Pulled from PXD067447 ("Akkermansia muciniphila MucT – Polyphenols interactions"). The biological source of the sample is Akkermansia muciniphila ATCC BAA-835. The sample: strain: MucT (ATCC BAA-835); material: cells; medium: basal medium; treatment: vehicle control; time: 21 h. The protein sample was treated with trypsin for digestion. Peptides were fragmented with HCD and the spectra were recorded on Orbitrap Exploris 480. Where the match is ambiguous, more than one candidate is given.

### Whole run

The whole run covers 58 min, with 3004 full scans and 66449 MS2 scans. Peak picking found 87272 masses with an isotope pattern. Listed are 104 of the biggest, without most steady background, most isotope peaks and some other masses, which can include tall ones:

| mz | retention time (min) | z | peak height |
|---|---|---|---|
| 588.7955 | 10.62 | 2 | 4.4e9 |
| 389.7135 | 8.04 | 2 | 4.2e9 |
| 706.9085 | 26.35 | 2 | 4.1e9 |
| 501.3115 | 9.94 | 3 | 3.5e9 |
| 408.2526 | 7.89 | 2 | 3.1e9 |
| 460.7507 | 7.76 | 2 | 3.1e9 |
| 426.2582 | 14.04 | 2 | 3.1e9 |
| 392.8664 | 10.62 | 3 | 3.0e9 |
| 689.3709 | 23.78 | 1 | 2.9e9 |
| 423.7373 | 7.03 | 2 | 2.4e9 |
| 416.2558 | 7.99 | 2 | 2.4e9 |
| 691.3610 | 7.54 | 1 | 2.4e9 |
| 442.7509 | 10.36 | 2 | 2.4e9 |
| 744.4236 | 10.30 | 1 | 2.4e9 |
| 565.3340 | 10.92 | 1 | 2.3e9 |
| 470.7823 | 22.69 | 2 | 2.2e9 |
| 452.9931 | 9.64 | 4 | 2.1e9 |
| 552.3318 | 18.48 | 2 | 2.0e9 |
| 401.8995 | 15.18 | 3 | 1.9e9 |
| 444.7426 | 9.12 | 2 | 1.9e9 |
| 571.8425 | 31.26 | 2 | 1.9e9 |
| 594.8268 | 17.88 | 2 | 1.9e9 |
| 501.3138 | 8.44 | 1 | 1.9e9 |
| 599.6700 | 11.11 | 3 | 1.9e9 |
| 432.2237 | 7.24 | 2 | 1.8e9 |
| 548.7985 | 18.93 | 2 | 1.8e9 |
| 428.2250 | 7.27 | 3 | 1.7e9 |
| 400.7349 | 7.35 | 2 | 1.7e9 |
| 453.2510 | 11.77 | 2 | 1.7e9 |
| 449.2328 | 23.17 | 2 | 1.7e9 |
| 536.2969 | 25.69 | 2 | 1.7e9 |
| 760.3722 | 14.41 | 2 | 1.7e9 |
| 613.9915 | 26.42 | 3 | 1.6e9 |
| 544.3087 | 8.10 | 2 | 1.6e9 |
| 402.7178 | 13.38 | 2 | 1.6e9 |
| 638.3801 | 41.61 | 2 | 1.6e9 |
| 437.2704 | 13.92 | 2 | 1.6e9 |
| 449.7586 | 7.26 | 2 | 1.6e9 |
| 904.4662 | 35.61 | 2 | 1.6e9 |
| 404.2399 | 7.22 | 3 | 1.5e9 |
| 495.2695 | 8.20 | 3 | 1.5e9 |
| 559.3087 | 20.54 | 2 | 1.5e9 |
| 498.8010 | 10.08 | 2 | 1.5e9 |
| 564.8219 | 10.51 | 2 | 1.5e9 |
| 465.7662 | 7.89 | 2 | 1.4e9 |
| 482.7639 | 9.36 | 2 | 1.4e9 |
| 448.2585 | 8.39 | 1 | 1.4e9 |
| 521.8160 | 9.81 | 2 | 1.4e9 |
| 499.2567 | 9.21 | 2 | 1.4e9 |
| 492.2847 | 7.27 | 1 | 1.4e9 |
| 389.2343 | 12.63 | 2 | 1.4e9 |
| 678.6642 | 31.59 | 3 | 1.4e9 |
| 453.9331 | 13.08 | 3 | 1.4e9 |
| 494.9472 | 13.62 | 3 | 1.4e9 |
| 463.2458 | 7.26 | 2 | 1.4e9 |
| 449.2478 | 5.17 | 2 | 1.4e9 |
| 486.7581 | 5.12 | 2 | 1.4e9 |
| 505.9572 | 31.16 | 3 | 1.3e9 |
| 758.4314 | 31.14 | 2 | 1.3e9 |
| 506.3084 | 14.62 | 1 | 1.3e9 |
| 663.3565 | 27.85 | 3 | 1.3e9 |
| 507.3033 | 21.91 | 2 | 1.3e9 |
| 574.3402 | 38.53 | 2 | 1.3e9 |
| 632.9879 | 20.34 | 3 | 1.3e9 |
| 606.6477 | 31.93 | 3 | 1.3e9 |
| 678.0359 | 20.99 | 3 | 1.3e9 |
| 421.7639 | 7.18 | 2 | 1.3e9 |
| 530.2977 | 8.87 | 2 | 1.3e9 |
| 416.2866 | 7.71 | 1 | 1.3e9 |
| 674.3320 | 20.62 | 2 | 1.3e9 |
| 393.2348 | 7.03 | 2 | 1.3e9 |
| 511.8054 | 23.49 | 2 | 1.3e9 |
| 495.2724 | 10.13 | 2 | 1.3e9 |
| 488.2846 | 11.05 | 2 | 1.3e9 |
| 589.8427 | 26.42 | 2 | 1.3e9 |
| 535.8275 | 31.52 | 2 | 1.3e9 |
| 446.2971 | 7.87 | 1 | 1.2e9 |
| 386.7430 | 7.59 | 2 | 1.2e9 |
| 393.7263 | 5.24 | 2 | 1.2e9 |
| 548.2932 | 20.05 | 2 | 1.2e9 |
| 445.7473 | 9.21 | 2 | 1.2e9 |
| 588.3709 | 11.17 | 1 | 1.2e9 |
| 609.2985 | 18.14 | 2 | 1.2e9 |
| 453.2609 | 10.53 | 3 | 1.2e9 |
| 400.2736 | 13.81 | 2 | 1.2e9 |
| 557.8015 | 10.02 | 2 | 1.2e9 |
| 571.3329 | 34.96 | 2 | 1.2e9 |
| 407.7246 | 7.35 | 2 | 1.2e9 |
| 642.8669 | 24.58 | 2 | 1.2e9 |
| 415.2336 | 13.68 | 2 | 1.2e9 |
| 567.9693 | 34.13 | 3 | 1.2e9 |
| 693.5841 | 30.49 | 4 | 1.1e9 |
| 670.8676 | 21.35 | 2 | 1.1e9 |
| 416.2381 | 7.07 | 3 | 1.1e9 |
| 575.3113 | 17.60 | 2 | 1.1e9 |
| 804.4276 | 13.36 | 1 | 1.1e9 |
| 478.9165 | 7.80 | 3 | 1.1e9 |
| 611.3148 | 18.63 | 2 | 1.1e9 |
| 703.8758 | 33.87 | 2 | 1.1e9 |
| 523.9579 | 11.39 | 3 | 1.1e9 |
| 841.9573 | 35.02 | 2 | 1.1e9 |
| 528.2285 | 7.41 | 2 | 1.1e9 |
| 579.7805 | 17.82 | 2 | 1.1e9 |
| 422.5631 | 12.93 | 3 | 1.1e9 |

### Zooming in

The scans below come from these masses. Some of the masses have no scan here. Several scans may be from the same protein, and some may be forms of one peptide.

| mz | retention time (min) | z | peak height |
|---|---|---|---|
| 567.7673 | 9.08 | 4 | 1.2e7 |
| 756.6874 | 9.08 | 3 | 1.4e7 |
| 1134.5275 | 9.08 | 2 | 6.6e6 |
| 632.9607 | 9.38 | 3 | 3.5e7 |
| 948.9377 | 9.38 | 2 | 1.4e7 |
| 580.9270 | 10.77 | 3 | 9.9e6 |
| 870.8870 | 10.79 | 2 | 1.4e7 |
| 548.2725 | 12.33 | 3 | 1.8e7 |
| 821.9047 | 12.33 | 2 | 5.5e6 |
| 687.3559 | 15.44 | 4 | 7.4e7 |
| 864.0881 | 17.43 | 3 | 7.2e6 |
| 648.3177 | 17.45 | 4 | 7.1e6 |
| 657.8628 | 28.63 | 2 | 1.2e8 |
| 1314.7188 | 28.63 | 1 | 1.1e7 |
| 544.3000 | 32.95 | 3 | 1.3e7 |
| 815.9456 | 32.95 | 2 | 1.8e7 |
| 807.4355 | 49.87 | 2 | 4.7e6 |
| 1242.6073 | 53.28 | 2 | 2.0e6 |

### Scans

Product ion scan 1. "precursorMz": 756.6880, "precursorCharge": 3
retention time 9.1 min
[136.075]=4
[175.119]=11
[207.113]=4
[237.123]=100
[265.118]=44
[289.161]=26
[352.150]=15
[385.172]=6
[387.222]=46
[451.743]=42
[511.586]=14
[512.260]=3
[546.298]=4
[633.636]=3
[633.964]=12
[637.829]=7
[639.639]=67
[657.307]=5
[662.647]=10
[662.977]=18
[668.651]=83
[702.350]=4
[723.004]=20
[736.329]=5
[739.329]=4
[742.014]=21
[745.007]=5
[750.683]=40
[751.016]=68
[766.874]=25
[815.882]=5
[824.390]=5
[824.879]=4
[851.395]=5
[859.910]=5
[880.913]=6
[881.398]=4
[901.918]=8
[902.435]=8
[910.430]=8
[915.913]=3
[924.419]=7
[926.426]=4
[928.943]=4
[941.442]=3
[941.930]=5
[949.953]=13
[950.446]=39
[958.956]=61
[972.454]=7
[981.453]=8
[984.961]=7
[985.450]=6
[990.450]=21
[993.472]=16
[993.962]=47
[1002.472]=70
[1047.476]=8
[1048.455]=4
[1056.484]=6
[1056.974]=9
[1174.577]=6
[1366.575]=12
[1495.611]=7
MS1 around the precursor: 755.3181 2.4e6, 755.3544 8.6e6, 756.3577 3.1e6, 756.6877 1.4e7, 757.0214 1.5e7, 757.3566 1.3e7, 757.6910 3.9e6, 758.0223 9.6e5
Assignment: TYSPTADEETRDEARKENR (99%)
Peak assignments:
[136.075]=4 "immonium Y"
[175.119]=11 "y1"
[207.113]=4 "none"
[237.123]=100 "a2"
[265.118]=44 "b2"
[289.161]=26 "y2"
[352.150]=15 "b3"
[385.172]=6 "int PTAD"
[387.222]=46 "y6^2+"
[451.743]=42 "y7^2+"
[511.586]=14 "none"
[512.260]=3 "none"
[546.298]=4 "y4"
[633.636]=3 "none"
[633.964]=12 "none"
[637.829]=7 "y10^2+"
[639.639]=67 "y16^3+"
[657.307]=5 "none"
[662.647]=10 "none"
[662.977]=18 "none"
[668.651]=83 "y17^3+"
[702.350]=4 "y11^2+"
[723.004]=20 "y18^3+"
[736.329]=5 "none"
[739.329]=4 "none"
[742.014]=21 "none"
[745.007]=5 "none"
[750.683]=40 "precursor-H2O^3+"
[751.016]=68 "precursor-NH3^3+"
[766.874]=25 "y12^2+"
[815.882]=5 "none"
[824.390]=5 "y13^2+"
[824.879]=4 "none"
[851.395]=5 "y14-NH3^2+"
[859.910]=5 "y14^2+"
[880.913]=6 "none"
[881.398]=4 "none"
[901.918]=8 "y15-NH3^2+"
[902.435]=8 "none"
[910.430]=8 "y15^2+"
[915.913]=3 "none"
[924.419]=7 "none"
[926.426]=4 "none"
[928.943]=4 "none"
[941.442]=3 "none"
[941.930]=5 "none"
[949.953]=13 "y16-H2O^2+"
[950.446]=39 "y16-NH3^2+"
[958.956]=61 "y16^2+"
[972.454]=7 "none"
[981.453]=8 "b17-H2O^2+"
[984.961]=7 "none"
[985.450]=6 "none"
[990.450]=21 "b17^2+"
[993.472]=16 "y17-H2O^2+"
[993.962]=47 "y17-NH3^2+"
[1002.472]=70 "y17^2+"
[1047.476]=8 "b18^2+"
[1048.455]=4 "none"
[1056.484]=6 "none"
[1056.974]=9 "none"
[1174.577]=6 "none"
[1366.575]=12 "b12"
[1495.611]=7 "b13"

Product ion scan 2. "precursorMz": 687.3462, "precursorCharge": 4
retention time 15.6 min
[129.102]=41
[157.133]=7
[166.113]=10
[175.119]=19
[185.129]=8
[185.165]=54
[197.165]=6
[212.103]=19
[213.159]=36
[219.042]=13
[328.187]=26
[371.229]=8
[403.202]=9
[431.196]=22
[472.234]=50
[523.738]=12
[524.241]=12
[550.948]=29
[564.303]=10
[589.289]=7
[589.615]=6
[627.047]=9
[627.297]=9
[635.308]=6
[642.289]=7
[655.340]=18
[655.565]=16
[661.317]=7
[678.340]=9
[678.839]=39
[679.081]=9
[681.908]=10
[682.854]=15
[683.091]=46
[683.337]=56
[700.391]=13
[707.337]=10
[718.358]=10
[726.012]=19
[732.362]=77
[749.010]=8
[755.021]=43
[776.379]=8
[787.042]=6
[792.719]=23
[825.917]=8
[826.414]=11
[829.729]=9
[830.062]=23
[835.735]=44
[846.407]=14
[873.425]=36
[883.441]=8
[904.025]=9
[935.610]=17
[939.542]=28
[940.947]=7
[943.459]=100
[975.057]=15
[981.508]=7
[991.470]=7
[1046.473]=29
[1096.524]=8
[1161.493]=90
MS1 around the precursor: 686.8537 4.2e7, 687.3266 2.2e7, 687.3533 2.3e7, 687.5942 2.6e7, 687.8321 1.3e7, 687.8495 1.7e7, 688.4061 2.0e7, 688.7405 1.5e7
Assignment: KLEISGHTDDVGSERYNQGLSERR (99%)
Peak assignments:
[129.102]=41 "none"
[157.133]=7 "none"
[166.113]=10 "y2^2+"
[175.119]=19 "y1"
[185.129]=8 "none"
[185.165]=54 "none"
[197.165]=6 "none"
[212.103]=19 "none"
[213.159]=36 "none"
[219.042]=13 "none"
[328.187]=26 "none"
[371.229]=8 "b3"
[403.202]=9 "none"
[431.196]=22 "none"
[472.234]=50 "none"
[523.738]=12 "none"
[524.241]=12 "none"
[550.948]=29 "y14^3+"
[564.303]=10 "none"
[589.289]=7 "y15^3+"
[589.615]=6 "none"
[627.047]=9 "y22^4+"
[627.297]=9 "y22^4+ 13C"
[635.308]=6 "none"
[642.289]=7 "none"
[655.340]=18 "none"
[655.565]=16 "none"
[661.317]=7 "y17^3+"
[678.340]=9 "none"
[678.839]=39 "none"
[679.081]=9 "none"
[681.908]=10 "none"
[682.854]=15 "precursor-H2O^4+"
[683.091]=46 "precursor-NH3^4+"
[683.337]=56 "precursor-NH3^4+ 13C"
[700.391]=13 "none"
[707.337]=10 "none"
[718.358]=10 "none"
[726.012]=19 "y19^3+"
[732.362]=77 "none"
[749.010]=8 "none"
[755.021]=43 "y20^3+"
[776.379]=8 "y13^2+"
[787.042]=6 "none"
[792.719]=23 "y21^3+"
[825.917]=8 "y14^2+"
[826.414]=11 "y14^2+ 13C"
[829.729]=9 "none"
[830.062]=23 "none"
[835.735]=44 "y22^3+"
[846.407]=14 "none"
[873.425]=36 "y23^3+"
[883.441]=8 "y15^2+"
[904.025]=9 "none"
[935.610]=17 "none"
[939.542]=28 "none"
[940.947]=7 "y16^2+"
[943.459]=100 "none"
[975.057]=15 "none"
[981.508]=7 "b9"
[991.470]=7 "y17^2+"
[1046.473]=29 "none"
[1096.524]=8 "b10"
[1161.493]=90 "none"
Apparently also in the isolation window: VIDCPNPSSGQTR [z=2] - b2 (213.159); b3 (328.187); b4 (431.196); y6 (635.308); b6 (642.289); y7 (732.362); y8 (846.407); y9 (943.459); y10 (1046.473); y11 (1161.493)

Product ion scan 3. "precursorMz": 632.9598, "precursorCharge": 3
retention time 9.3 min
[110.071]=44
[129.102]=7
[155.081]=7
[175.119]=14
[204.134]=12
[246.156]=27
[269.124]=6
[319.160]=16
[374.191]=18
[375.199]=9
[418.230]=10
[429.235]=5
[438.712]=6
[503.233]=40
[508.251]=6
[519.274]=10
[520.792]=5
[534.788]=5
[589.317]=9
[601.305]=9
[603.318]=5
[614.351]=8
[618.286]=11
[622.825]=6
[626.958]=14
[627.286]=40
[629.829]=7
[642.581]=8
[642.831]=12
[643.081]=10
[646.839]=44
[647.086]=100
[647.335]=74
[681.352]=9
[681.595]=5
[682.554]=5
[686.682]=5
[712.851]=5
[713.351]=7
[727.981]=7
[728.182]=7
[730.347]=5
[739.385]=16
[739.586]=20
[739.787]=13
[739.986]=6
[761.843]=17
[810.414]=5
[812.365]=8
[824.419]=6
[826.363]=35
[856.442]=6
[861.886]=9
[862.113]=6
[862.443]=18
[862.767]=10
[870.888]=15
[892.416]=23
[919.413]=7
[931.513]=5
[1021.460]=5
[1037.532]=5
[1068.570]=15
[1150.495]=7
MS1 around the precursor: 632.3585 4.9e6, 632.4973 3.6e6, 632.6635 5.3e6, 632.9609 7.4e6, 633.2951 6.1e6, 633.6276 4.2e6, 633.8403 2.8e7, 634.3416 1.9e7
Assignment: RTYSPTADEETRDEAR (99%)
Peak assignments:
[110.071]=44 "none"
[129.102]=7 "none"
[155.081]=7 "none"
[175.119]=14 "y1"
[204.134]=12 "none"
[246.156]=27 "y2"
[269.124]=6 "none"
[319.160]=16 "none"
[374.191]=18 "y6^2+"
[375.199]=9 "y3"
[418.230]=10 "none"
[429.235]=5 "none"
[438.712]=6 "y7^2+"
[503.233]=40 "y8^2+"
[508.251]=6 "b4"
[519.274]=10 "none"
[520.792]=5 "none"
[534.788]=5 "none"
[589.317]=9 "none"
[601.305]=9 "none"
[603.318]=5 "none"
[614.351]=8 "none"
[618.286]=11 "none"
[622.825]=6 "none"
[626.958]=14 "precursor-H2O^3+"
[627.286]=40 "precursor-NH3^3+"
[629.829]=7 "none"
[642.581]=8 "none"
[642.831]=12 "none"
[643.081]=10 "none"
[646.839]=44 "none"
[647.086]=100 "none"
[647.335]=74 "none"
[681.352]=9 "none"
[681.595]=5 "none"
[682.554]=5 "none"
[686.682]=5 "none"
[712.851]=5 "none"
[713.351]=7 "none"
[727.981]=7 "none"
[728.182]=7 "none"
[730.347]=5 "y6-NH3"
[739.385]=16 "none"
[739.586]=20 "none"
[739.787]=13 "none"
[739.986]=6 "none"
[761.843]=17 "b13^2+"
[810.414]=5 "none"
[812.365]=8 "none"
[824.419]=6 "none"
[826.363]=35 "b14^2+"
[856.442]=6 "none"
[861.886]=9 "b15^2+"
[862.113]=6 "none"
[862.443]=18 "none"
[862.767]=10 "none"
[870.888]=15 "y15^2+"
[892.416]=23 "b8"
[919.413]=7 "none"
[931.513]=5 "none"
[1021.460]=5 "b9"
[1037.532]=5 "none"
[1068.570]=15 "none"
[1150.495]=7 "b10"

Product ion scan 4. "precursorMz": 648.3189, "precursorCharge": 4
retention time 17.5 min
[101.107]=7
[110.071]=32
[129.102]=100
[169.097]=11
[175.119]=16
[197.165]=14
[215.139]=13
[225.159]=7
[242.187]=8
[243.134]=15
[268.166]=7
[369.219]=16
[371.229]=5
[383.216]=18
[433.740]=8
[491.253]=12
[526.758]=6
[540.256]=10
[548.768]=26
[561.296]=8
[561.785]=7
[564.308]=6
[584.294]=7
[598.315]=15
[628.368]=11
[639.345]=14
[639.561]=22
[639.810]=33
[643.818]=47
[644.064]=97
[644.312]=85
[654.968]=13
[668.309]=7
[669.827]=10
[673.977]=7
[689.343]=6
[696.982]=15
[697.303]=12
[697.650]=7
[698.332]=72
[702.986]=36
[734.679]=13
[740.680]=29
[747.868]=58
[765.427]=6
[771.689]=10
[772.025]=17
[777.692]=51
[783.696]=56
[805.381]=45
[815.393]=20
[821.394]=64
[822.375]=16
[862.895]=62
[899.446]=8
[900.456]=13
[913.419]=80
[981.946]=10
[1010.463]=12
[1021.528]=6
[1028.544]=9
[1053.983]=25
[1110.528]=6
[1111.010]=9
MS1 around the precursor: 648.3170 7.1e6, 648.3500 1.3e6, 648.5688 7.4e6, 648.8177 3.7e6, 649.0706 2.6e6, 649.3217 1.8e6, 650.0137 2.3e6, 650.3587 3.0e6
Against scan 2, the neutral mass is about 156.11 Da lighter. Recurring here: scan 2's b3 and y1. Moved by the same mass, divided by the ion's charge: that scan's y13^2+ to 698.332 (y12^2+ here), y14^2+ to 747.868 (y13^2+ here), y15^2+ to 805.381 (y14^2+ here), y16^2+ to 862.895 (y15^2+ here), y17^2+ to 913.419 (y16^2+ here).
Assignment: KLEISGHTDDVGSERYNQGLSER (99%)
Peak assignments:
[101.107]=7 "a1"
[110.071]=32 "immonium H"
[129.102]=100 "none"
[169.097]=11 "none"
[175.119]=16 "y1"
[197.165]=14 "none"
[215.139]=13 "int LE-CO"
[225.159]=7 "b2-NH3"
[242.187]=8 "b2"
[243.134]=15 "int LE"
[268.166]=7 "none"
[369.219]=16 "none"
[371.229]=5 "b3"
[383.216]=18 "b7^2+"
[433.740]=8 "b8^2+"
[491.253]=12 "b9^2+"
[526.758]=6 "none"
[540.256]=10 "b10-NH3^2+"
[548.768]=26 "b10^2+"
[561.296]=8 "y5"
[561.785]=7 "y9^2+"
[564.308]=6 "none"
[584.294]=7 "none"
[598.315]=15 "none"
[628.368]=11 "b6"
[639.345]=14 "none"
[639.561]=22 "none"
[639.810]=33 "none"
[643.818]=47 "precursor-H2O^4+"
[644.064]=97 "precursor-NH3^4+"
[644.312]=85 "precursor-NH3^4+ 13C"
[654.968]=13 "y17^3+"
[668.309]=7 "none"
[669.827]=10 "y11^2+"
[673.977]=7 "y18^3+"
[689.343]=6 "none"
[696.982]=15 "none"
[697.303]=12 "none"
[697.650]=7 "none"
[698.332]=72 "y12^2+"
[702.986]=36 "y19^3+"
[734.679]=13 "none"
[740.680]=29 "y20^3+"
[747.868]=58 "y13^2+"
[765.427]=6 "b7"
[771.689]=10 "none"
[772.025]=17 "none"
[777.692]=51 "none"
[783.696]=56 "y21^3+"
[805.381]=45 "y14^2+"
[815.393]=20 "none"
[821.394]=64 "y22^3+"
[822.375]=16 "none"
[862.895]=62 "y15^2+"
[899.446]=8 "none"
[900.456]=13 "none"
[913.419]=80 "y16^2+"
[981.946]=10 "y17^2+"
[1010.463]=12 "y18^2+"
[1021.528]=6 "none"
[1028.544]=9 "none"
[1053.983]=25 "y19^2+"
[1110.528]=6 "none"
[1111.010]=9 "none"

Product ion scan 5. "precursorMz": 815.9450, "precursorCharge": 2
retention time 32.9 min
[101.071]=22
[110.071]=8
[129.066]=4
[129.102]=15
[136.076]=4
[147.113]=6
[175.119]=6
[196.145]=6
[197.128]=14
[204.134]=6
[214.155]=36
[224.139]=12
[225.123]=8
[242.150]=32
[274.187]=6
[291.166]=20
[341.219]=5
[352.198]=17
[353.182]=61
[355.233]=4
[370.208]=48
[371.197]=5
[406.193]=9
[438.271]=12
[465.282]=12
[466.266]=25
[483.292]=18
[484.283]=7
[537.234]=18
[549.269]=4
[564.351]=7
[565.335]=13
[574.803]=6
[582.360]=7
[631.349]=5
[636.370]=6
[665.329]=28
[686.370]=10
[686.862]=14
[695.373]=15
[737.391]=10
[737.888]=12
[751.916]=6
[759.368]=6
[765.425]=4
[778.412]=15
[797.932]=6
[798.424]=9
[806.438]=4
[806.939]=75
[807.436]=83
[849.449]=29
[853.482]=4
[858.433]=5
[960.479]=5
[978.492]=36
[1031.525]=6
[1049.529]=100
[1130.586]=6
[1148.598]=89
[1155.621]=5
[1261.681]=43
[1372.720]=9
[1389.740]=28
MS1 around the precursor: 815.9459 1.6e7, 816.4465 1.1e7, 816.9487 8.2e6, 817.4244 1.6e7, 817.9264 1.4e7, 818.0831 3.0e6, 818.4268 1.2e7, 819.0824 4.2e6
Assignment: QLQIVAEAIKMDSGK (99%)
Peak assignments:
[101.071]=22 "a1"
[110.071]=8 "none"
[129.066]=4 "none"
[129.102]=15 "y1-H2O"
[136.076]=4 "none"
[147.113]=6 "y1"
[175.119]=6 "none"
[196.145]=6 "none"
[197.128]=14 "none"
[204.134]=6 "y2"
[214.155]=36 "a2"
[224.139]=12 "b2-H2O"
[225.123]=8 "b2-NH3"
[242.150]=32 "b2"
[274.187]=6 "none"
[291.166]=20 "y3"
[341.219]=5 "int QIV"
[352.198]=17 "b3-H2O"
[353.182]=61 "b3-NH3"
[355.233]=4 "int LQI"
[370.208]=48 "b3"
[371.197]=5 "none"
[406.193]=9 "y4"
[438.271]=12 "none"
[465.282]=12 "b4-H2O"
[466.266]=25 "b4-NH3"
[483.292]=18 "b4"
[484.283]=7 "none"
[537.234]=18 "y5"
[549.269]=4 "none"
[564.351]=7 "b5-H2O"
[565.335]=13 "b5-NH3"
[574.803]=6 "y11^2+"
[582.360]=7 "b5"
[631.349]=5 "y12^2+"
[636.370]=6 "b6-NH3"
[665.329]=28 "y6"
[686.370]=10 "y13-H2O^2+"
[686.862]=14 "y13-NH3^2+"
[695.373]=15 "y13^2+"
[737.391]=10 "none"
[737.888]=12 "none"
[751.916]=6 "y14^2+"
[759.368]=6 "none"
[765.425]=4 "none"
[778.412]=15 "y7"
[797.932]=6 "none"
[798.424]=9 "none"
[806.438]=4 "none"
[806.939]=75 "precursor-H2O^2+"
[807.436]=83 "precursor-NH3^2+"
[849.449]=29 "y8"
[853.482]=4 "b8"
[858.433]=5 "none"
[960.479]=5 "y9-H2O"
[978.492]=36 "y9"
[1031.525]=6 "y10-H2O"
[1049.529]=100 "y10"
[1130.586]=6 "y11-H2O"
[1148.598]=89 "y11"
[1155.621]=5 "none"
[1261.681]=43 "y12"
[1372.720]=9 "y13-NH3"
[1389.740]=28 "y13"

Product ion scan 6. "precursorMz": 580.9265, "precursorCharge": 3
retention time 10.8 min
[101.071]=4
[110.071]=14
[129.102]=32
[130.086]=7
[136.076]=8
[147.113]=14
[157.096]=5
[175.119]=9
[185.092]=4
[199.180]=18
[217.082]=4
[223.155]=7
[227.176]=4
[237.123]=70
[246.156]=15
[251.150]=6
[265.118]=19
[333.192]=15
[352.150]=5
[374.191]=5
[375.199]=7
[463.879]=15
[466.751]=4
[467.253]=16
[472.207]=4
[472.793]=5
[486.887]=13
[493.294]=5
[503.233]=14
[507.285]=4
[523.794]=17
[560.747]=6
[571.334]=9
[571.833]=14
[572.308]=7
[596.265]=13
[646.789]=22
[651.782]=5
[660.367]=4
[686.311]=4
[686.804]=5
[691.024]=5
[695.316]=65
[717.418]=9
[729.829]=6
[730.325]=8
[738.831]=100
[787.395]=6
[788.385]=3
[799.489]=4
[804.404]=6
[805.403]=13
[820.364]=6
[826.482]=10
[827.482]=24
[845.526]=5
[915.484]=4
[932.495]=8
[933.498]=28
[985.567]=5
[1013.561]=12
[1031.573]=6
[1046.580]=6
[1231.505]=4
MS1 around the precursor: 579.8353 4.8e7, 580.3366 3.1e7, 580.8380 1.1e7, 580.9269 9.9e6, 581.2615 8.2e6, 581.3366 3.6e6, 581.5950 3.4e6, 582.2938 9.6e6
Relative to scan 3, the neutral mass is about 156.10 Da lighter. Recurring here: that scan's y1, y2, y3, y6^2+ and y8^2+. Shifted by that mass: that scan's b4 to 352.150 (b3 here).
Assignment: TYSPTADEETRDEAR (99%)
Peak assignments:
[101.071]=4 "none"
[110.071]=14 "none"
[129.102]=32 "none"
[130.086]=7 "none"
[136.076]=8 "immonium Y"
[147.113]=14 "none"
[157.096]=5 "int SP-CO"
[175.119]=9 "y1"
[185.092]=4 "int SP"
[199.180]=18 "none"
[217.082]=4 "none"
[223.155]=7 "none"
[227.176]=4 "none"
[237.123]=70 "a2"
[246.156]=15 "y2"
[251.150]=6 "none"
[265.118]=19 "b2"
[333.192]=15 "none"
[352.150]=5 "b3"
[374.191]=5 "y6^2+"
[375.199]=7 "y3"
[463.879]=15 "y12^3+"
[466.751]=4 "none"
[467.253]=16 "none"
[472.207]=4 "none"
[472.793]=5 "none"
[486.887]=13 "none"
[493.294]=5 "none"
[503.233]=14 "y8^2+"
[507.285]=4 "none"
[523.794]=17 "none"
[560.747]=6 "y9^2+"
[571.334]=9 "none"
[571.833]=14 "none"
[572.308]=7 "none"
[596.265]=13 "y10^2+"
[646.789]=22 "y11^2+"
[651.782]=5 "none"
[660.367]=4 "none"
[686.311]=4 "y12-H2O^2+"
[686.804]=5 "y12-NH3^2+"
[691.024]=5 "none"
[695.316]=65 "y12^2+"
[717.418]=9 "none"
[729.829]=6 "y13-H2O^2+"
[730.325]=8 "y13-NH3^2+"
[738.831]=100 "y13^2+"
[787.395]=6 "none"
[788.385]=3 "none"
[799.489]=4 "none"
[804.404]=6 "none"
[805.403]=13 "none"
[820.364]=6 "y14^2+"
[826.482]=10 "none"
[827.482]=24 "none"
[845.526]=5 "none"
[915.484]=4 "none"
[932.495]=8 "none"
[933.498]=28 "none"
[985.567]=5 "none"
[1013.561]=12 "none"
[1031.573]=6 "none"
[1046.580]=6 "none"
[1231.505]=4 "none"

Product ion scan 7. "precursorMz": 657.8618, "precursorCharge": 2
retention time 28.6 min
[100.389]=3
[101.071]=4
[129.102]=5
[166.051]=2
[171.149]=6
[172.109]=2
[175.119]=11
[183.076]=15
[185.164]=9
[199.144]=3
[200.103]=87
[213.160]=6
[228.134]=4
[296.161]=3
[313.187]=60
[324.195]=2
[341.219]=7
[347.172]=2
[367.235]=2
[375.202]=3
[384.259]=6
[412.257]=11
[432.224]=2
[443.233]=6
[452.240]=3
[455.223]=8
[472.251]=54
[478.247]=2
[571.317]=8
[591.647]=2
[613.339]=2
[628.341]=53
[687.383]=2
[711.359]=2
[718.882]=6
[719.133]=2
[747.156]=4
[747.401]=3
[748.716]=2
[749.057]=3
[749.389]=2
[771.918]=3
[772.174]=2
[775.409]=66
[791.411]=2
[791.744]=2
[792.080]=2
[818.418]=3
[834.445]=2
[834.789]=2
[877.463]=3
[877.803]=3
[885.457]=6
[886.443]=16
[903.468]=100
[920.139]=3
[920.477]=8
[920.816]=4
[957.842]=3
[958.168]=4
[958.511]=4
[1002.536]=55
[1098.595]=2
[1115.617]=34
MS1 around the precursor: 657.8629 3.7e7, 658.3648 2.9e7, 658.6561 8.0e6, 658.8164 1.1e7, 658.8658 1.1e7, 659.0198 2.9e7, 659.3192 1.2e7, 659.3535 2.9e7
Assignment: AQLVQFGVPAER (99%)
Peak assignments:
[100.389]=3 "none"
[101.071]=4 "immonium Q"
[129.102]=5 "none"
[166.051]=2 "none"
[171.149]=6 "none"
[172.109]=2 "a2"
[175.119]=11 "y1"
[183.076]=15 "b2-NH3"
[185.164]=9 "int LV-CO"
[199.144]=3 "none"
[200.103]=87 "b2"
[213.160]=6 "int LV"
[228.134]=4 "int VQ"
[296.161]=3 "b3-NH3"
[313.187]=60 "b3"
[324.195]=2 "none"
[341.219]=7 "int QLV"
[347.172]=2 "none"
[367.235]=2 "none"
[375.202]=3 "y3"
[384.259]=6 "a4"
[412.257]=11 "b4"
[432.224]=2 "int VQFG"
[443.233]=6 "y8-H2O^2+"
[452.240]=3 "y8^2+"
[455.223]=8 "y4-NH3"
[472.251]=54 "y4"
[478.247]=2 "none"
[571.317]=8 "y5"
[591.647]=2 "none"
[613.339]=2 "y11-H2O^2+"
[628.341]=53 "y6"
[687.383]=2 "b6"
[711.359]=2 "none"
[718.882]=6 "none"
[719.133]=2 "none"
[747.156]=4 "none"
[747.401]=3 "none"
[748.716]=2 "none"
[749.057]=3 "none"
[749.389]=2 "none"
[771.918]=3 "none"
[772.174]=2 "none"
[775.409]=66 "y7"
[791.411]=2 "none"
[791.744]=2 "none"
[792.080]=2 "none"
[818.418]=3 "none"
[834.445]=2 "none"
[834.789]=2 "none"
[877.463]=3 "none"
[877.803]=3 "none"
[885.457]=6 "y8-H2O"
[886.443]=16 "y8-NH3"
[903.468]=100 "y8"
[920.139]=3 "none"
[920.477]=8 "none"
[920.816]=4 "none"
[957.842]=3 "none"
[958.168]=4 "none"
[958.511]=4 "none"
[1002.536]=55 "y9"
[1098.595]=2 "y10-NH3"
[1115.617]=34 "y10"

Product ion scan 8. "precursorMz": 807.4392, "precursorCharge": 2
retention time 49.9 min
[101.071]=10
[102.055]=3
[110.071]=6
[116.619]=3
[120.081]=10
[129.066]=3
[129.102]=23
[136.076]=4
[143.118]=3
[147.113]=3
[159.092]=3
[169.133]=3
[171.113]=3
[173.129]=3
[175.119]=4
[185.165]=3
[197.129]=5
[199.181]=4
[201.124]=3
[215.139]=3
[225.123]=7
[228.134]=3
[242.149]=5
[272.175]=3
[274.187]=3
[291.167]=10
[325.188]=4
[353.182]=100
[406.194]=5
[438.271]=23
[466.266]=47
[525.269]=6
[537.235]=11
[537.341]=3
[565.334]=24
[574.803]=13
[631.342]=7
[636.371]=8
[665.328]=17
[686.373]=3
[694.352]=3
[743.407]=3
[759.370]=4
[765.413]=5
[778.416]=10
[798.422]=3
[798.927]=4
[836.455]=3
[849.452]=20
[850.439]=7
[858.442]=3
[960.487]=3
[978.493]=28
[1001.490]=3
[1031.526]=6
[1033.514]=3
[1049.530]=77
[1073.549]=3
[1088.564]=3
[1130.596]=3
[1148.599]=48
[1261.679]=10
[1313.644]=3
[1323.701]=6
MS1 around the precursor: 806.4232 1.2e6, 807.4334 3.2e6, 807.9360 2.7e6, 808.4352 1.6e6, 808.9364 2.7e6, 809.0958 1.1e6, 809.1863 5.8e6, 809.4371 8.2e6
Relative to scan 5, the neutral mass is about 17.01 Da lighter. The peaks in common include scan 5's y7, y8, y9, y10, y11, y11^2+, y12 and y12^2+. Shifted by that mass: that scan's b8 to 836.455.
Assignment: [Gln->pyro-Glu]-QLQIVAEAIKMDSGK (90%)
Peak assignments:
[101.071]=10 "immonium Q"
[102.055]=3 "immonium E"
[110.071]=6 "none"
[116.619]=3 "none"
[120.081]=10 "none"
[129.066]=3 "none"
[129.102]=23 "y1-H2O"
[136.076]=4 "none"
[143.118]=3 "int VA-CO"
[147.113]=3 "y1"
[159.092]=3 "none"
[169.133]=3 "none"
[171.113]=3 "int VA"
[173.129]=3 "none"
[175.119]=4 "none"
[185.165]=3 "none"
[197.129]=5 "a2"
[199.181]=4 "none"
[201.124]=3 "none"
[215.139]=3 "none"
[225.123]=7 "b2"
[228.134]=3 "none"
[242.149]=5 "int LQ"
[272.175]=3 "none"
[274.187]=3 "none"
[291.167]=10 "y3"
[325.188]=4 "a3"
[353.182]=100 "b3"
[406.194]=5 "y4"
[438.271]=23 "a4"
[466.266]=47 "b4"
[525.269]=6 "y10^2+"
[537.235]=11 "y5"
[537.341]=3 "a5"
[565.334]=24 "b5"
[574.803]=13 "y11^2+"
[631.342]=7 "y12^2+"
[636.371]=8 "b6"
[665.328]=17 "y6"
[686.373]=3 "y13-H2O^2+"
[694.352]=3 "none"
[743.407]=3 "y14-NH3^2+"
[759.370]=4 "none"
[765.413]=5 "b7"
[778.416]=10 "y7"
[798.422]=3 "precursor-H2O^2+"
[798.927]=4 "precursor-NH3^2+"
[836.455]=3 "b8"
[849.452]=20 "y8"
[850.439]=7 "none"
[858.442]=3 "none"
[960.487]=3 "y9-H2O"
[978.493]=28 "y9"
[1001.490]=3 "none"
[1031.526]=6 "y10-H2O"
[1033.514]=3 "none"
[1049.530]=77 "y10"
[1073.549]=3 "none"
[1088.564]=3 "none"
[1130.596]=3 "y11-H2O"
[1148.599]=48 "y11"
[1261.679]=10 "y12"
[1313.644]=3 "none"
[1323.701]=6 "b12"

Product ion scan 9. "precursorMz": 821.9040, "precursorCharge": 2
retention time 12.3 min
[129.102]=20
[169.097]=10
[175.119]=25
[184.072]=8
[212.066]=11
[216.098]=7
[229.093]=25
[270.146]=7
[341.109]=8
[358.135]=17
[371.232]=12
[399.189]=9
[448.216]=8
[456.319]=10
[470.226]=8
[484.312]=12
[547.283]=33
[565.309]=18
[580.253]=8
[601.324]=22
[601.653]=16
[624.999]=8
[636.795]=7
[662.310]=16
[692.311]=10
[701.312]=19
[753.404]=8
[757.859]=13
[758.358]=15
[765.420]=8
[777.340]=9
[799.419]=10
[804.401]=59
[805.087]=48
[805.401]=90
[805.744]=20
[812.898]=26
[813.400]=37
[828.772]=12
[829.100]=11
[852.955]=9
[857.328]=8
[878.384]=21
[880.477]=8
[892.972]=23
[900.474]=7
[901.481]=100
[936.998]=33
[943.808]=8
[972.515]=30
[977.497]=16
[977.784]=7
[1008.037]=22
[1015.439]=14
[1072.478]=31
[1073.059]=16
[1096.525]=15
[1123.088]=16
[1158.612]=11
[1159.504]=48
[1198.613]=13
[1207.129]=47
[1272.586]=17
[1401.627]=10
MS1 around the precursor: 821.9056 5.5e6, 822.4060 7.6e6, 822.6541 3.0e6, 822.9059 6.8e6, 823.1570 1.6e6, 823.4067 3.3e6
Against scan 4, the neutral mass is about 947.45 Da lighter. The peaks in common include that scan's b3, b7 and y1. Shifted by that mass, divided by the ion's charge: that scan's y19^2+ to 580.253 (y11^2+ here).
Assignment: KLEISGHTDDVGSER (99%)
Peak assignments:
[129.102]=20 "none"
[169.097]=10 "none"
[175.119]=25 "y1"
[184.072]=8 "none"
[212.066]=11 "none"
[216.098]=7 "none"
[229.093]=25 "none"
[270.146]=7 "none"
[341.109]=8 "none"
[358.135]=17 "none"
[371.232]=12 "b3"
[399.189]=9 "none"
[448.216]=8 "y4"
[456.319]=10 "a4"
[470.226]=8 "none"
[484.312]=12 "b4"
[547.283]=33 "y5"
[565.309]=18 "none"
[580.253]=8 "y11^2+"
[601.324]=22 "none"
[601.653]=16 "none"
[624.999]=8 "none"
[636.795]=7 "y12^2+"
[662.310]=16 "y6"
[692.311]=10 "y13-H2O^2+"
[701.312]=19 "y13^2+"
[753.404]=8 "none"
[757.859]=13 "y14^2+"
[758.358]=15 "y14^2+ 13C"
[765.420]=8 "b7"
[777.340]=9 "y7"
[799.419]=10 "none"
[804.401]=59 "none"
[805.087]=48 "none"
[805.401]=90 "none"
[805.744]=20 "none"
[812.898]=26 "precursor-H2O^2+"
[813.400]=37 "precursor-NH3^2+"
[828.772]=12 "none"
[829.100]=11 "none"
[852.955]=9 "none"
[857.328]=8 "none"
[878.384]=21 "y8"
[880.477]=8 "none"
[892.972]=23 "none"
[900.474]=7 "none"
[901.481]=100 "none"
[936.998]=33 "none"
[943.808]=8 "none"
[972.515]=30 "none"
[977.497]=16 "none"
[977.784]=7 "none"
[1008.037]=22 "none"
[1015.439]=14 "y9"
[1072.478]=31 "y10"
[1073.059]=16 "none"
[1096.525]=15 "b10"
[1123.088]=16 "none"
[1158.612]=11 "none"
[1159.504]=48 "y11"
[1198.613]=13 "none"
[1207.129]=47 "none"
[1272.586]=17 "y12"
[1401.627]=10 "y13"

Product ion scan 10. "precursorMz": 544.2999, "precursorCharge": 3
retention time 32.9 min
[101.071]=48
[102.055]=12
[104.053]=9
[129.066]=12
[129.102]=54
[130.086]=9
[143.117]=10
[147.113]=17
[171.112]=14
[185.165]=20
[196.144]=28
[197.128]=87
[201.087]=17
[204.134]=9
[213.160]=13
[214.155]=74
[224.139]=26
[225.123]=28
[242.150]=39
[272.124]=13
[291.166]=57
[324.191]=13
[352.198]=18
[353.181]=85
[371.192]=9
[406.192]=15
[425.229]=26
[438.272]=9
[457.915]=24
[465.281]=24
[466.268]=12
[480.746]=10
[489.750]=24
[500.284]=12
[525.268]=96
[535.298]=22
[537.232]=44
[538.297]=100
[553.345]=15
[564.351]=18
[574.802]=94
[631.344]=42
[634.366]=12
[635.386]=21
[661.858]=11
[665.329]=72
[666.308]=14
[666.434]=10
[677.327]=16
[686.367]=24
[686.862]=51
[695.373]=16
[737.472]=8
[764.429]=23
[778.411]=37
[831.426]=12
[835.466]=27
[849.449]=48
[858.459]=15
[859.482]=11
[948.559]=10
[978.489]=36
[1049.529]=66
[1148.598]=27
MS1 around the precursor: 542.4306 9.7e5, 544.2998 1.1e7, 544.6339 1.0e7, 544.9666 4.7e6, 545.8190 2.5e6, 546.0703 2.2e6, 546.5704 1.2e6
Same neutral mass as scan 5, in a different charge state and at about the same time. The peaks in common include that scan's y7, y8, y9, y10, y11, y11^2+, y12^2+ and y13^2+.
Assignment: QLQIVAEAIKMDSGK (99%)
Peak assignments:
[101.071]=48 "a1"
[102.055]=12 "immonium E"
[104.053]=9 "immonium M"
[129.066]=12 "none"
[129.102]=54 "y1-H2O"
[130.086]=9 "y1-NH3"
[143.117]=10 "int VA-CO"
[147.113]=17 "y1"
[171.112]=14 "int VA"
[185.165]=20 "int IV-CO"
[196.144]=28 "none"
[197.128]=87 "none"
[201.087]=17 "int AE"
[204.134]=9 "y2"
[213.160]=13 "int IV"
[214.155]=74 "a2"
[224.139]=26 "b2-H2O"
[225.123]=28 "b2-NH3"
[242.150]=39 "b2"
[272.124]=13 "int AEA"
[291.166]=57 "y3"
[324.191]=13 "none"
[352.198]=18 "b3-H2O"
[353.181]=85 "b3-NH3"
[371.192]=9 "int VAEA"
[406.192]=15 "y4"
[425.229]=26 "y8^2+"
[438.272]=9 "none"
[457.915]=24 "none"
[465.281]=24 "b4-H2O"
[466.268]=12 "b4-NH3"
[480.746]=10 "y9-H2O^2+"
[489.750]=24 "y9^2+"
[500.284]=12 "none"
[525.268]=96 "y10^2+"
[535.298]=22 "none"
[537.232]=44 "y5"
[538.297]=100 "precursor-H2O^3+"
[553.345]=15 "none"
[564.351]=18 "b5-H2O"
[574.802]=94 "y11^2+"
[631.344]=42 "y12^2+"
[634.366]=12 "none"
[635.386]=21 "b6-H2O"
[661.858]=11 "b12-H2O^2+"
[665.329]=72 "y6"
[666.308]=14 "none"
[666.434]=10 "none"
[677.327]=16 "none"
[686.367]=24 "y13-H2O^2+"
[686.862]=51 "y13-NH3^2+"
[695.373]=16 "y13^2+"
[737.472]=8 "none"
[764.429]=23 "b7-H2O"
[778.411]=37 "y7"
[831.426]=12 "none"
[835.466]=27 "b8-H2O"
[849.449]=48 "y8"
[858.459]=15 "none"
[859.482]=11 "none"
[948.559]=10 "b9-H2O"
[978.489]=36 "y9"
[1049.529]=66 "y10"
[1148.598]=27 "y11"

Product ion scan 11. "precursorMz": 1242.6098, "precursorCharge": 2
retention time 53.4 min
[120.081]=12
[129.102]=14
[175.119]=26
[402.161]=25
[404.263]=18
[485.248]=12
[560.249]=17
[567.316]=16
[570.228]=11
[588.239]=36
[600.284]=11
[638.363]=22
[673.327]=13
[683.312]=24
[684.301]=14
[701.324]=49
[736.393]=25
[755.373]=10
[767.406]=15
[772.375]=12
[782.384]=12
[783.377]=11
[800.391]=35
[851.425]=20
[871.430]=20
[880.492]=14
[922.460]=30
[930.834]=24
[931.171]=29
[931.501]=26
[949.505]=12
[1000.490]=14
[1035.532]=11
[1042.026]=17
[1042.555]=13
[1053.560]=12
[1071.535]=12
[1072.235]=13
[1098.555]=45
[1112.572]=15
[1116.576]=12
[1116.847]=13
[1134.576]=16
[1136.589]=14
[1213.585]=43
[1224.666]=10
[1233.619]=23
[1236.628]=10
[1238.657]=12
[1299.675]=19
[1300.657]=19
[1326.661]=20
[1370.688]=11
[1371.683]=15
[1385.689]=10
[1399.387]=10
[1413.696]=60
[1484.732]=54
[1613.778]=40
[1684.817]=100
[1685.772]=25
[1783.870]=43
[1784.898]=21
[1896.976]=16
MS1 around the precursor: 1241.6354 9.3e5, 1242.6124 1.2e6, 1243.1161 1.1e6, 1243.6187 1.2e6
Assignment: TDGQWLVAEASLDSMLEAYTKR (99%)
Peak assignments:
[120.081]=12 "none"
[129.102]=14 "none"
[175.119]=26 "y1"
[402.161]=25 "b4"
[404.263]=18 "y3"
[485.248]=12 "int GQWL"
[560.249]=17 "a5"
[567.316]=16 "y4"
[570.228]=11 "b5-H2O"
[588.239]=36 "b5"
[600.284]=11 "none"
[638.363]=22 "y5"
[673.327]=13 "a6"
[683.312]=24 "b6-H2O"
[684.301]=14 "b6-NH3"
[701.324]=49 "b6"
[736.393]=25 "none"
[755.373]=10 "none"
[767.406]=15 "y6"
[772.375]=12 "none"
[782.384]=12 "b7-H2O"
[783.377]=11 "b7-NH3"
[800.391]=35 "b7"
[851.425]=20 "none"
[871.430]=20 "b8"
[880.492]=14 "y7"
[922.460]=30 "none"
[930.834]=24 "none"
[931.171]=29 "none"
[931.501]=26 "none"
[949.505]=12 "none"
[1000.490]=14 "b9"
[1035.532]=11 "none"
[1042.026]=17 "y18^2+"
[1042.555]=13 "none"
[1053.560]=12 "none"
[1071.535]=12 "none"
[1072.235]=13 "none"
[1098.555]=45 "y9"
[1112.572]=15 "none"
[1116.576]=12 "none"
[1116.847]=13 "none"
[1134.576]=16 "y20^2+"
[1136.589]=14 "none"
[1213.585]=43 "y10"
[1224.666]=10 "none"
[1233.619]=23 "precursor-H2O^2+"
[1236.628]=10 "none"
[1238.657]=12 "none"
[1299.675]=19 "none"
[1300.657]=19 "none"
[1326.661]=20 "y11"
[1370.688]=11 "none"
[1371.683]=15 "none"
[1385.689]=10 "none"
[1399.387]=10 "none"
[1413.696]=60 "y12"
[1484.732]=54 "y13"
[1613.778]=40 "y14"
[1684.817]=100 "y15"
[1685.772]=25 "none"
[1783.870]=43 "y16"
[1784.898]=21 "none"
[1896.976]=16 "y17"

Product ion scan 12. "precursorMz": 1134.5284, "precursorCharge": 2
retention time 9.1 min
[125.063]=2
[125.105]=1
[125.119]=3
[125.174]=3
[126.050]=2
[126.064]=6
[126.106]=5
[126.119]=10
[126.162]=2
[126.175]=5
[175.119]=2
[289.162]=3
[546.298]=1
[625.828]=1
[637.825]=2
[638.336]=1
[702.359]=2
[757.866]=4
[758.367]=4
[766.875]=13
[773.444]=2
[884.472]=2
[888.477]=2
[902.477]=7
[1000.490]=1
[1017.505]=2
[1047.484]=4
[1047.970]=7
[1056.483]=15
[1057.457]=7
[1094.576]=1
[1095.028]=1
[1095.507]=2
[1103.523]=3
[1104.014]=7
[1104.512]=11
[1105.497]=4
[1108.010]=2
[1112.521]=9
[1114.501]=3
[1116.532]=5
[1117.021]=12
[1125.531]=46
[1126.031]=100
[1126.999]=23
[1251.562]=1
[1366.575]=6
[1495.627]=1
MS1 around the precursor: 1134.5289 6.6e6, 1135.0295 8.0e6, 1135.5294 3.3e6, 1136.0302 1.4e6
The same neutral mass as scan 1, at another charge and at about the same time. The peaks in common include that scan's b13, b18^2+, y1, y2, y4, y10^2+, y11^2+ and y12^2+.
Assignment: TYSPTADEETRDEARKENR (99%)
Peak assignments:
[125.063]=2 "none"
[125.105]=1 "none"
[125.119]=3 "none"
[125.174]=3 "none"
[126.050]=2 "none"
[126.064]=6 "none"
[126.106]=5 "none"
[126.119]=10 "none"
[126.162]=2 "none"
[126.175]=5 "none"
[175.119]=2 "y1"
[289.162]=3 "y2"
[546.298]=1 "y4"
[625.828]=1 "none"
[637.825]=2 "y10^2+"
[638.336]=1 "none"
[702.359]=2 "y11^2+"
[757.866]=4 "y12-H2O^2+"
[758.367]=4 "y12-NH3^2+"
[766.875]=13 "y12^2+"
[773.444]=2 "y6"
[884.472]=2 "y7-H2O"
[888.477]=2 "none"
[902.477]=7 "y7"
[1000.490]=1 "y8-NH3"
[1017.505]=2 "y8"
[1047.484]=4 "b18^2+"
[1047.970]=7 "none"
[1056.483]=15 "none"
[1057.457]=7 "none"
[1094.576]=1 "none"
[1095.028]=1 "none"
[1095.507]=2 "none"
[1103.523]=3 "none"
[1104.014]=7 "none"
[1104.512]=11 "none"
[1105.497]=4 "none"
[1108.010]=2 "none"
[1112.521]=9 "none"
[1114.501]=3 "none"
[1116.532]=5 "none"
[1117.021]=12 "none"
[1125.531]=46 "precursor-H2O^2+"
[1126.031]=100 "precursor-NH3^2+"
[1126.999]=23 "none"
[1251.562]=1 "b11"
[1366.575]=6 "b12"
[1495.627]=1 "b13"

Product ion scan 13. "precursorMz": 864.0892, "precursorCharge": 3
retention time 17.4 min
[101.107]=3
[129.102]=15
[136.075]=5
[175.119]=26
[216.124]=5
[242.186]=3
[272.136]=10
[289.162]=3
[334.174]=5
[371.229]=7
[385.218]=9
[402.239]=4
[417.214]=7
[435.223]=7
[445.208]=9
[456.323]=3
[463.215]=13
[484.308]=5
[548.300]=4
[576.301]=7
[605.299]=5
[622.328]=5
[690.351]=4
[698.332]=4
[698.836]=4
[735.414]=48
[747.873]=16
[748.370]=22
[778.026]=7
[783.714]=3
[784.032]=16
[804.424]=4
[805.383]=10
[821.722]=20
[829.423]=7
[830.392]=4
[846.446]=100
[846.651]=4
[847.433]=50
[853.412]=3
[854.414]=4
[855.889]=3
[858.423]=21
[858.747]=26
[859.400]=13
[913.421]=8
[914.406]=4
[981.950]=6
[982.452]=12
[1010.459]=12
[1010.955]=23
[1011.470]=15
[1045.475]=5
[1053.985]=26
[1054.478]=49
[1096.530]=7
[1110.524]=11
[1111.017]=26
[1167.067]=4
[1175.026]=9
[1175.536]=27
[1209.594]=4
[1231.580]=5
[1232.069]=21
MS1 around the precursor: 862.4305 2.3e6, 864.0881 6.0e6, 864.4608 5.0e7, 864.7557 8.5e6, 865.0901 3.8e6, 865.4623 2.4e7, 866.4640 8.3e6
The same neutral mass as scan 4, in a different charge state and at about the same time. Recurring here: that scan's y1, y12^2+, y13^2+, y14^2+, y16^2+, y17^2+, y18^2+ and y19^2+.
Assignment: KLEISGHTDDVGSERYNQGLSER (98%)
Peak assignments:
[101.107]=3 "a1"
[129.102]=15 "none"
[136.075]=5 "immonium Y"
[175.119]=26 "y1"
[216.124]=5 "none"
[242.186]=3 "b2"
[272.136]=10 "none"
[289.162]=3 "none"
[334.174]=5 "none"
[371.229]=7 "b3"
[385.218]=9 "none"
[402.239]=4 "none"
[417.214]=7 "none"
[435.223]=7 "none"
[445.208]=9 "none"
[456.323]=3 "none"
[463.215]=13 "none"
[484.308]=5 "b4"
[548.300]=4 "none"
[576.301]=7 "none"
[605.299]=5 "none"
[622.328]=5 "none"
[690.351]=4 "none"
[698.332]=4 "y12^2+"
[698.836]=4 "y12^2+ 13C"
[735.414]=48 "none"
[747.873]=16 "y13^2+"
[748.370]=22 "y13^2+ 13C"
[778.026]=7 "none"
[783.714]=3 "none"
[784.032]=16 "none"
[804.424]=4 "none"
[805.383]=10 "y14^2+"
[821.722]=20 "none"
[829.423]=7 "none"
[830.392]=4 "none"
[846.446]=100 "none"
[846.651]=4 "none"
[847.433]=50 "none"
[853.412]=3 "none"
[854.414]=4 "none"
[855.889]=3 "none"
[858.423]=21 "precursor-NH3^3+"
[858.747]=26 "none"
[859.400]=13 "none"
[913.421]=8 "y16^2+"
[914.406]=4 "none"
[981.950]=6 "y17^2+"
[982.452]=12 "y17^2+ 13C"
[1010.459]=12 "y18^2+"
[1010.955]=23 "y18^2+ 13C"
[1011.470]=15 "none"
[1045.475]=5 "y19-NH3^2+"
[1053.985]=26 "y19^2+"
[1054.478]=49 "y19^2+ 13C"
[1096.530]=7 "b10"
[1110.524]=11 "y20^2+"
[1111.017]=26 "y20^2+ 13C"
[1167.067]=4 "none"
[1175.026]=9 "y21^2+"
[1175.536]=27 "none"
[1209.594]=4 "none"
[1231.580]=5 "y22^2+"
[1232.069]=21 "none"

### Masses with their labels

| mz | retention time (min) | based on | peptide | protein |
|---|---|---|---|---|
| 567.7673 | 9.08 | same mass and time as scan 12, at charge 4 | TYSPTADEETRDEARKENR | OmpA/MotB domain protein (B2UPY4) |
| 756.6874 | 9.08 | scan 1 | TYSPTADEETRDEARKENR | OmpA/MotB domain protein (B2UPY4) |
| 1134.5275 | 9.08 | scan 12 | TYSPTADEETRDEARKENR | OmpA/MotB domain protein (B2UPY4) |
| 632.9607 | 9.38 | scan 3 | RTYSPTADEETRDEAR | OmpA/MotB domain protein (B2UPY4) |
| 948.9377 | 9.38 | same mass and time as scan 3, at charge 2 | RTYSPTADEETRDEAR | OmpA/MotB domain protein (B2UPY4) |
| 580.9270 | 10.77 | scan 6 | TYSPTADEETRDEAR | OmpA/MotB domain protein (B2UPY4) |
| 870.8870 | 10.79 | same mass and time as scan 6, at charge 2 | TYSPTADEETRDEAR | OmpA/MotB domain protein (B2UPY4) |
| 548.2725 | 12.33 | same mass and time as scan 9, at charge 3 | KLEISGHTDDVGSER | OmpA/MotB domain protein (B2UPY4) |
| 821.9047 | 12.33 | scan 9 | KLEISGHTDDVGSER | OmpA/MotB domain protein (B2UPY4) |
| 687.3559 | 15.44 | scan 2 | KLEISGHTDDVGSERYNQGLSERR | OmpA/MotB domain protein (B2UPY4) |
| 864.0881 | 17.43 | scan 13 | KLEISGHTDDVGSERYNQGLSER | OmpA/MotB domain protein (B2UPY4) |
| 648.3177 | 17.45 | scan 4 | KLEISGHTDDVGSERYNQGLSER | OmpA/MotB domain protein (B2UPY4) |
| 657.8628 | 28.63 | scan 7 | AQLVQFGVPAER | OmpA/MotB domain protein (B2UPY4) |
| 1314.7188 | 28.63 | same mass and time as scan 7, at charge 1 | AQLVQFGVPAER | OmpA/MotB domain protein (B2UPY4) |
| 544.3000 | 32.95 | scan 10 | QLQIVAEAIKMDSGK | OmpA/MotB domain protein (B2UPY4) |
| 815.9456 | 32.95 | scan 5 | QLQIVAEAIKMDSGK | OmpA/MotB domain protein (B2UPY4) |
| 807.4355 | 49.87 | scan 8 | [Gln->pyro-Glu]-QLQIVAEAIKMDSGK | OmpA/MotB domain protein (B2UPY4) |
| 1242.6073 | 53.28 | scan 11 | TDGQWLVAEASLDSMLEAYTKR | OmpA/MotB domain protein (B2UPY4) |

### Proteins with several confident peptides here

- Scans 1, 2, 3, 4, 5, 6, 7, 8, 9, 10, 11, 12 and 13: 9 peptides of OmpA/MotB domain protein (Amuc_0682, B2UPY4). These scans cover residues 284-305, 344-382, 388-399 and 412-431 of its 439 residues.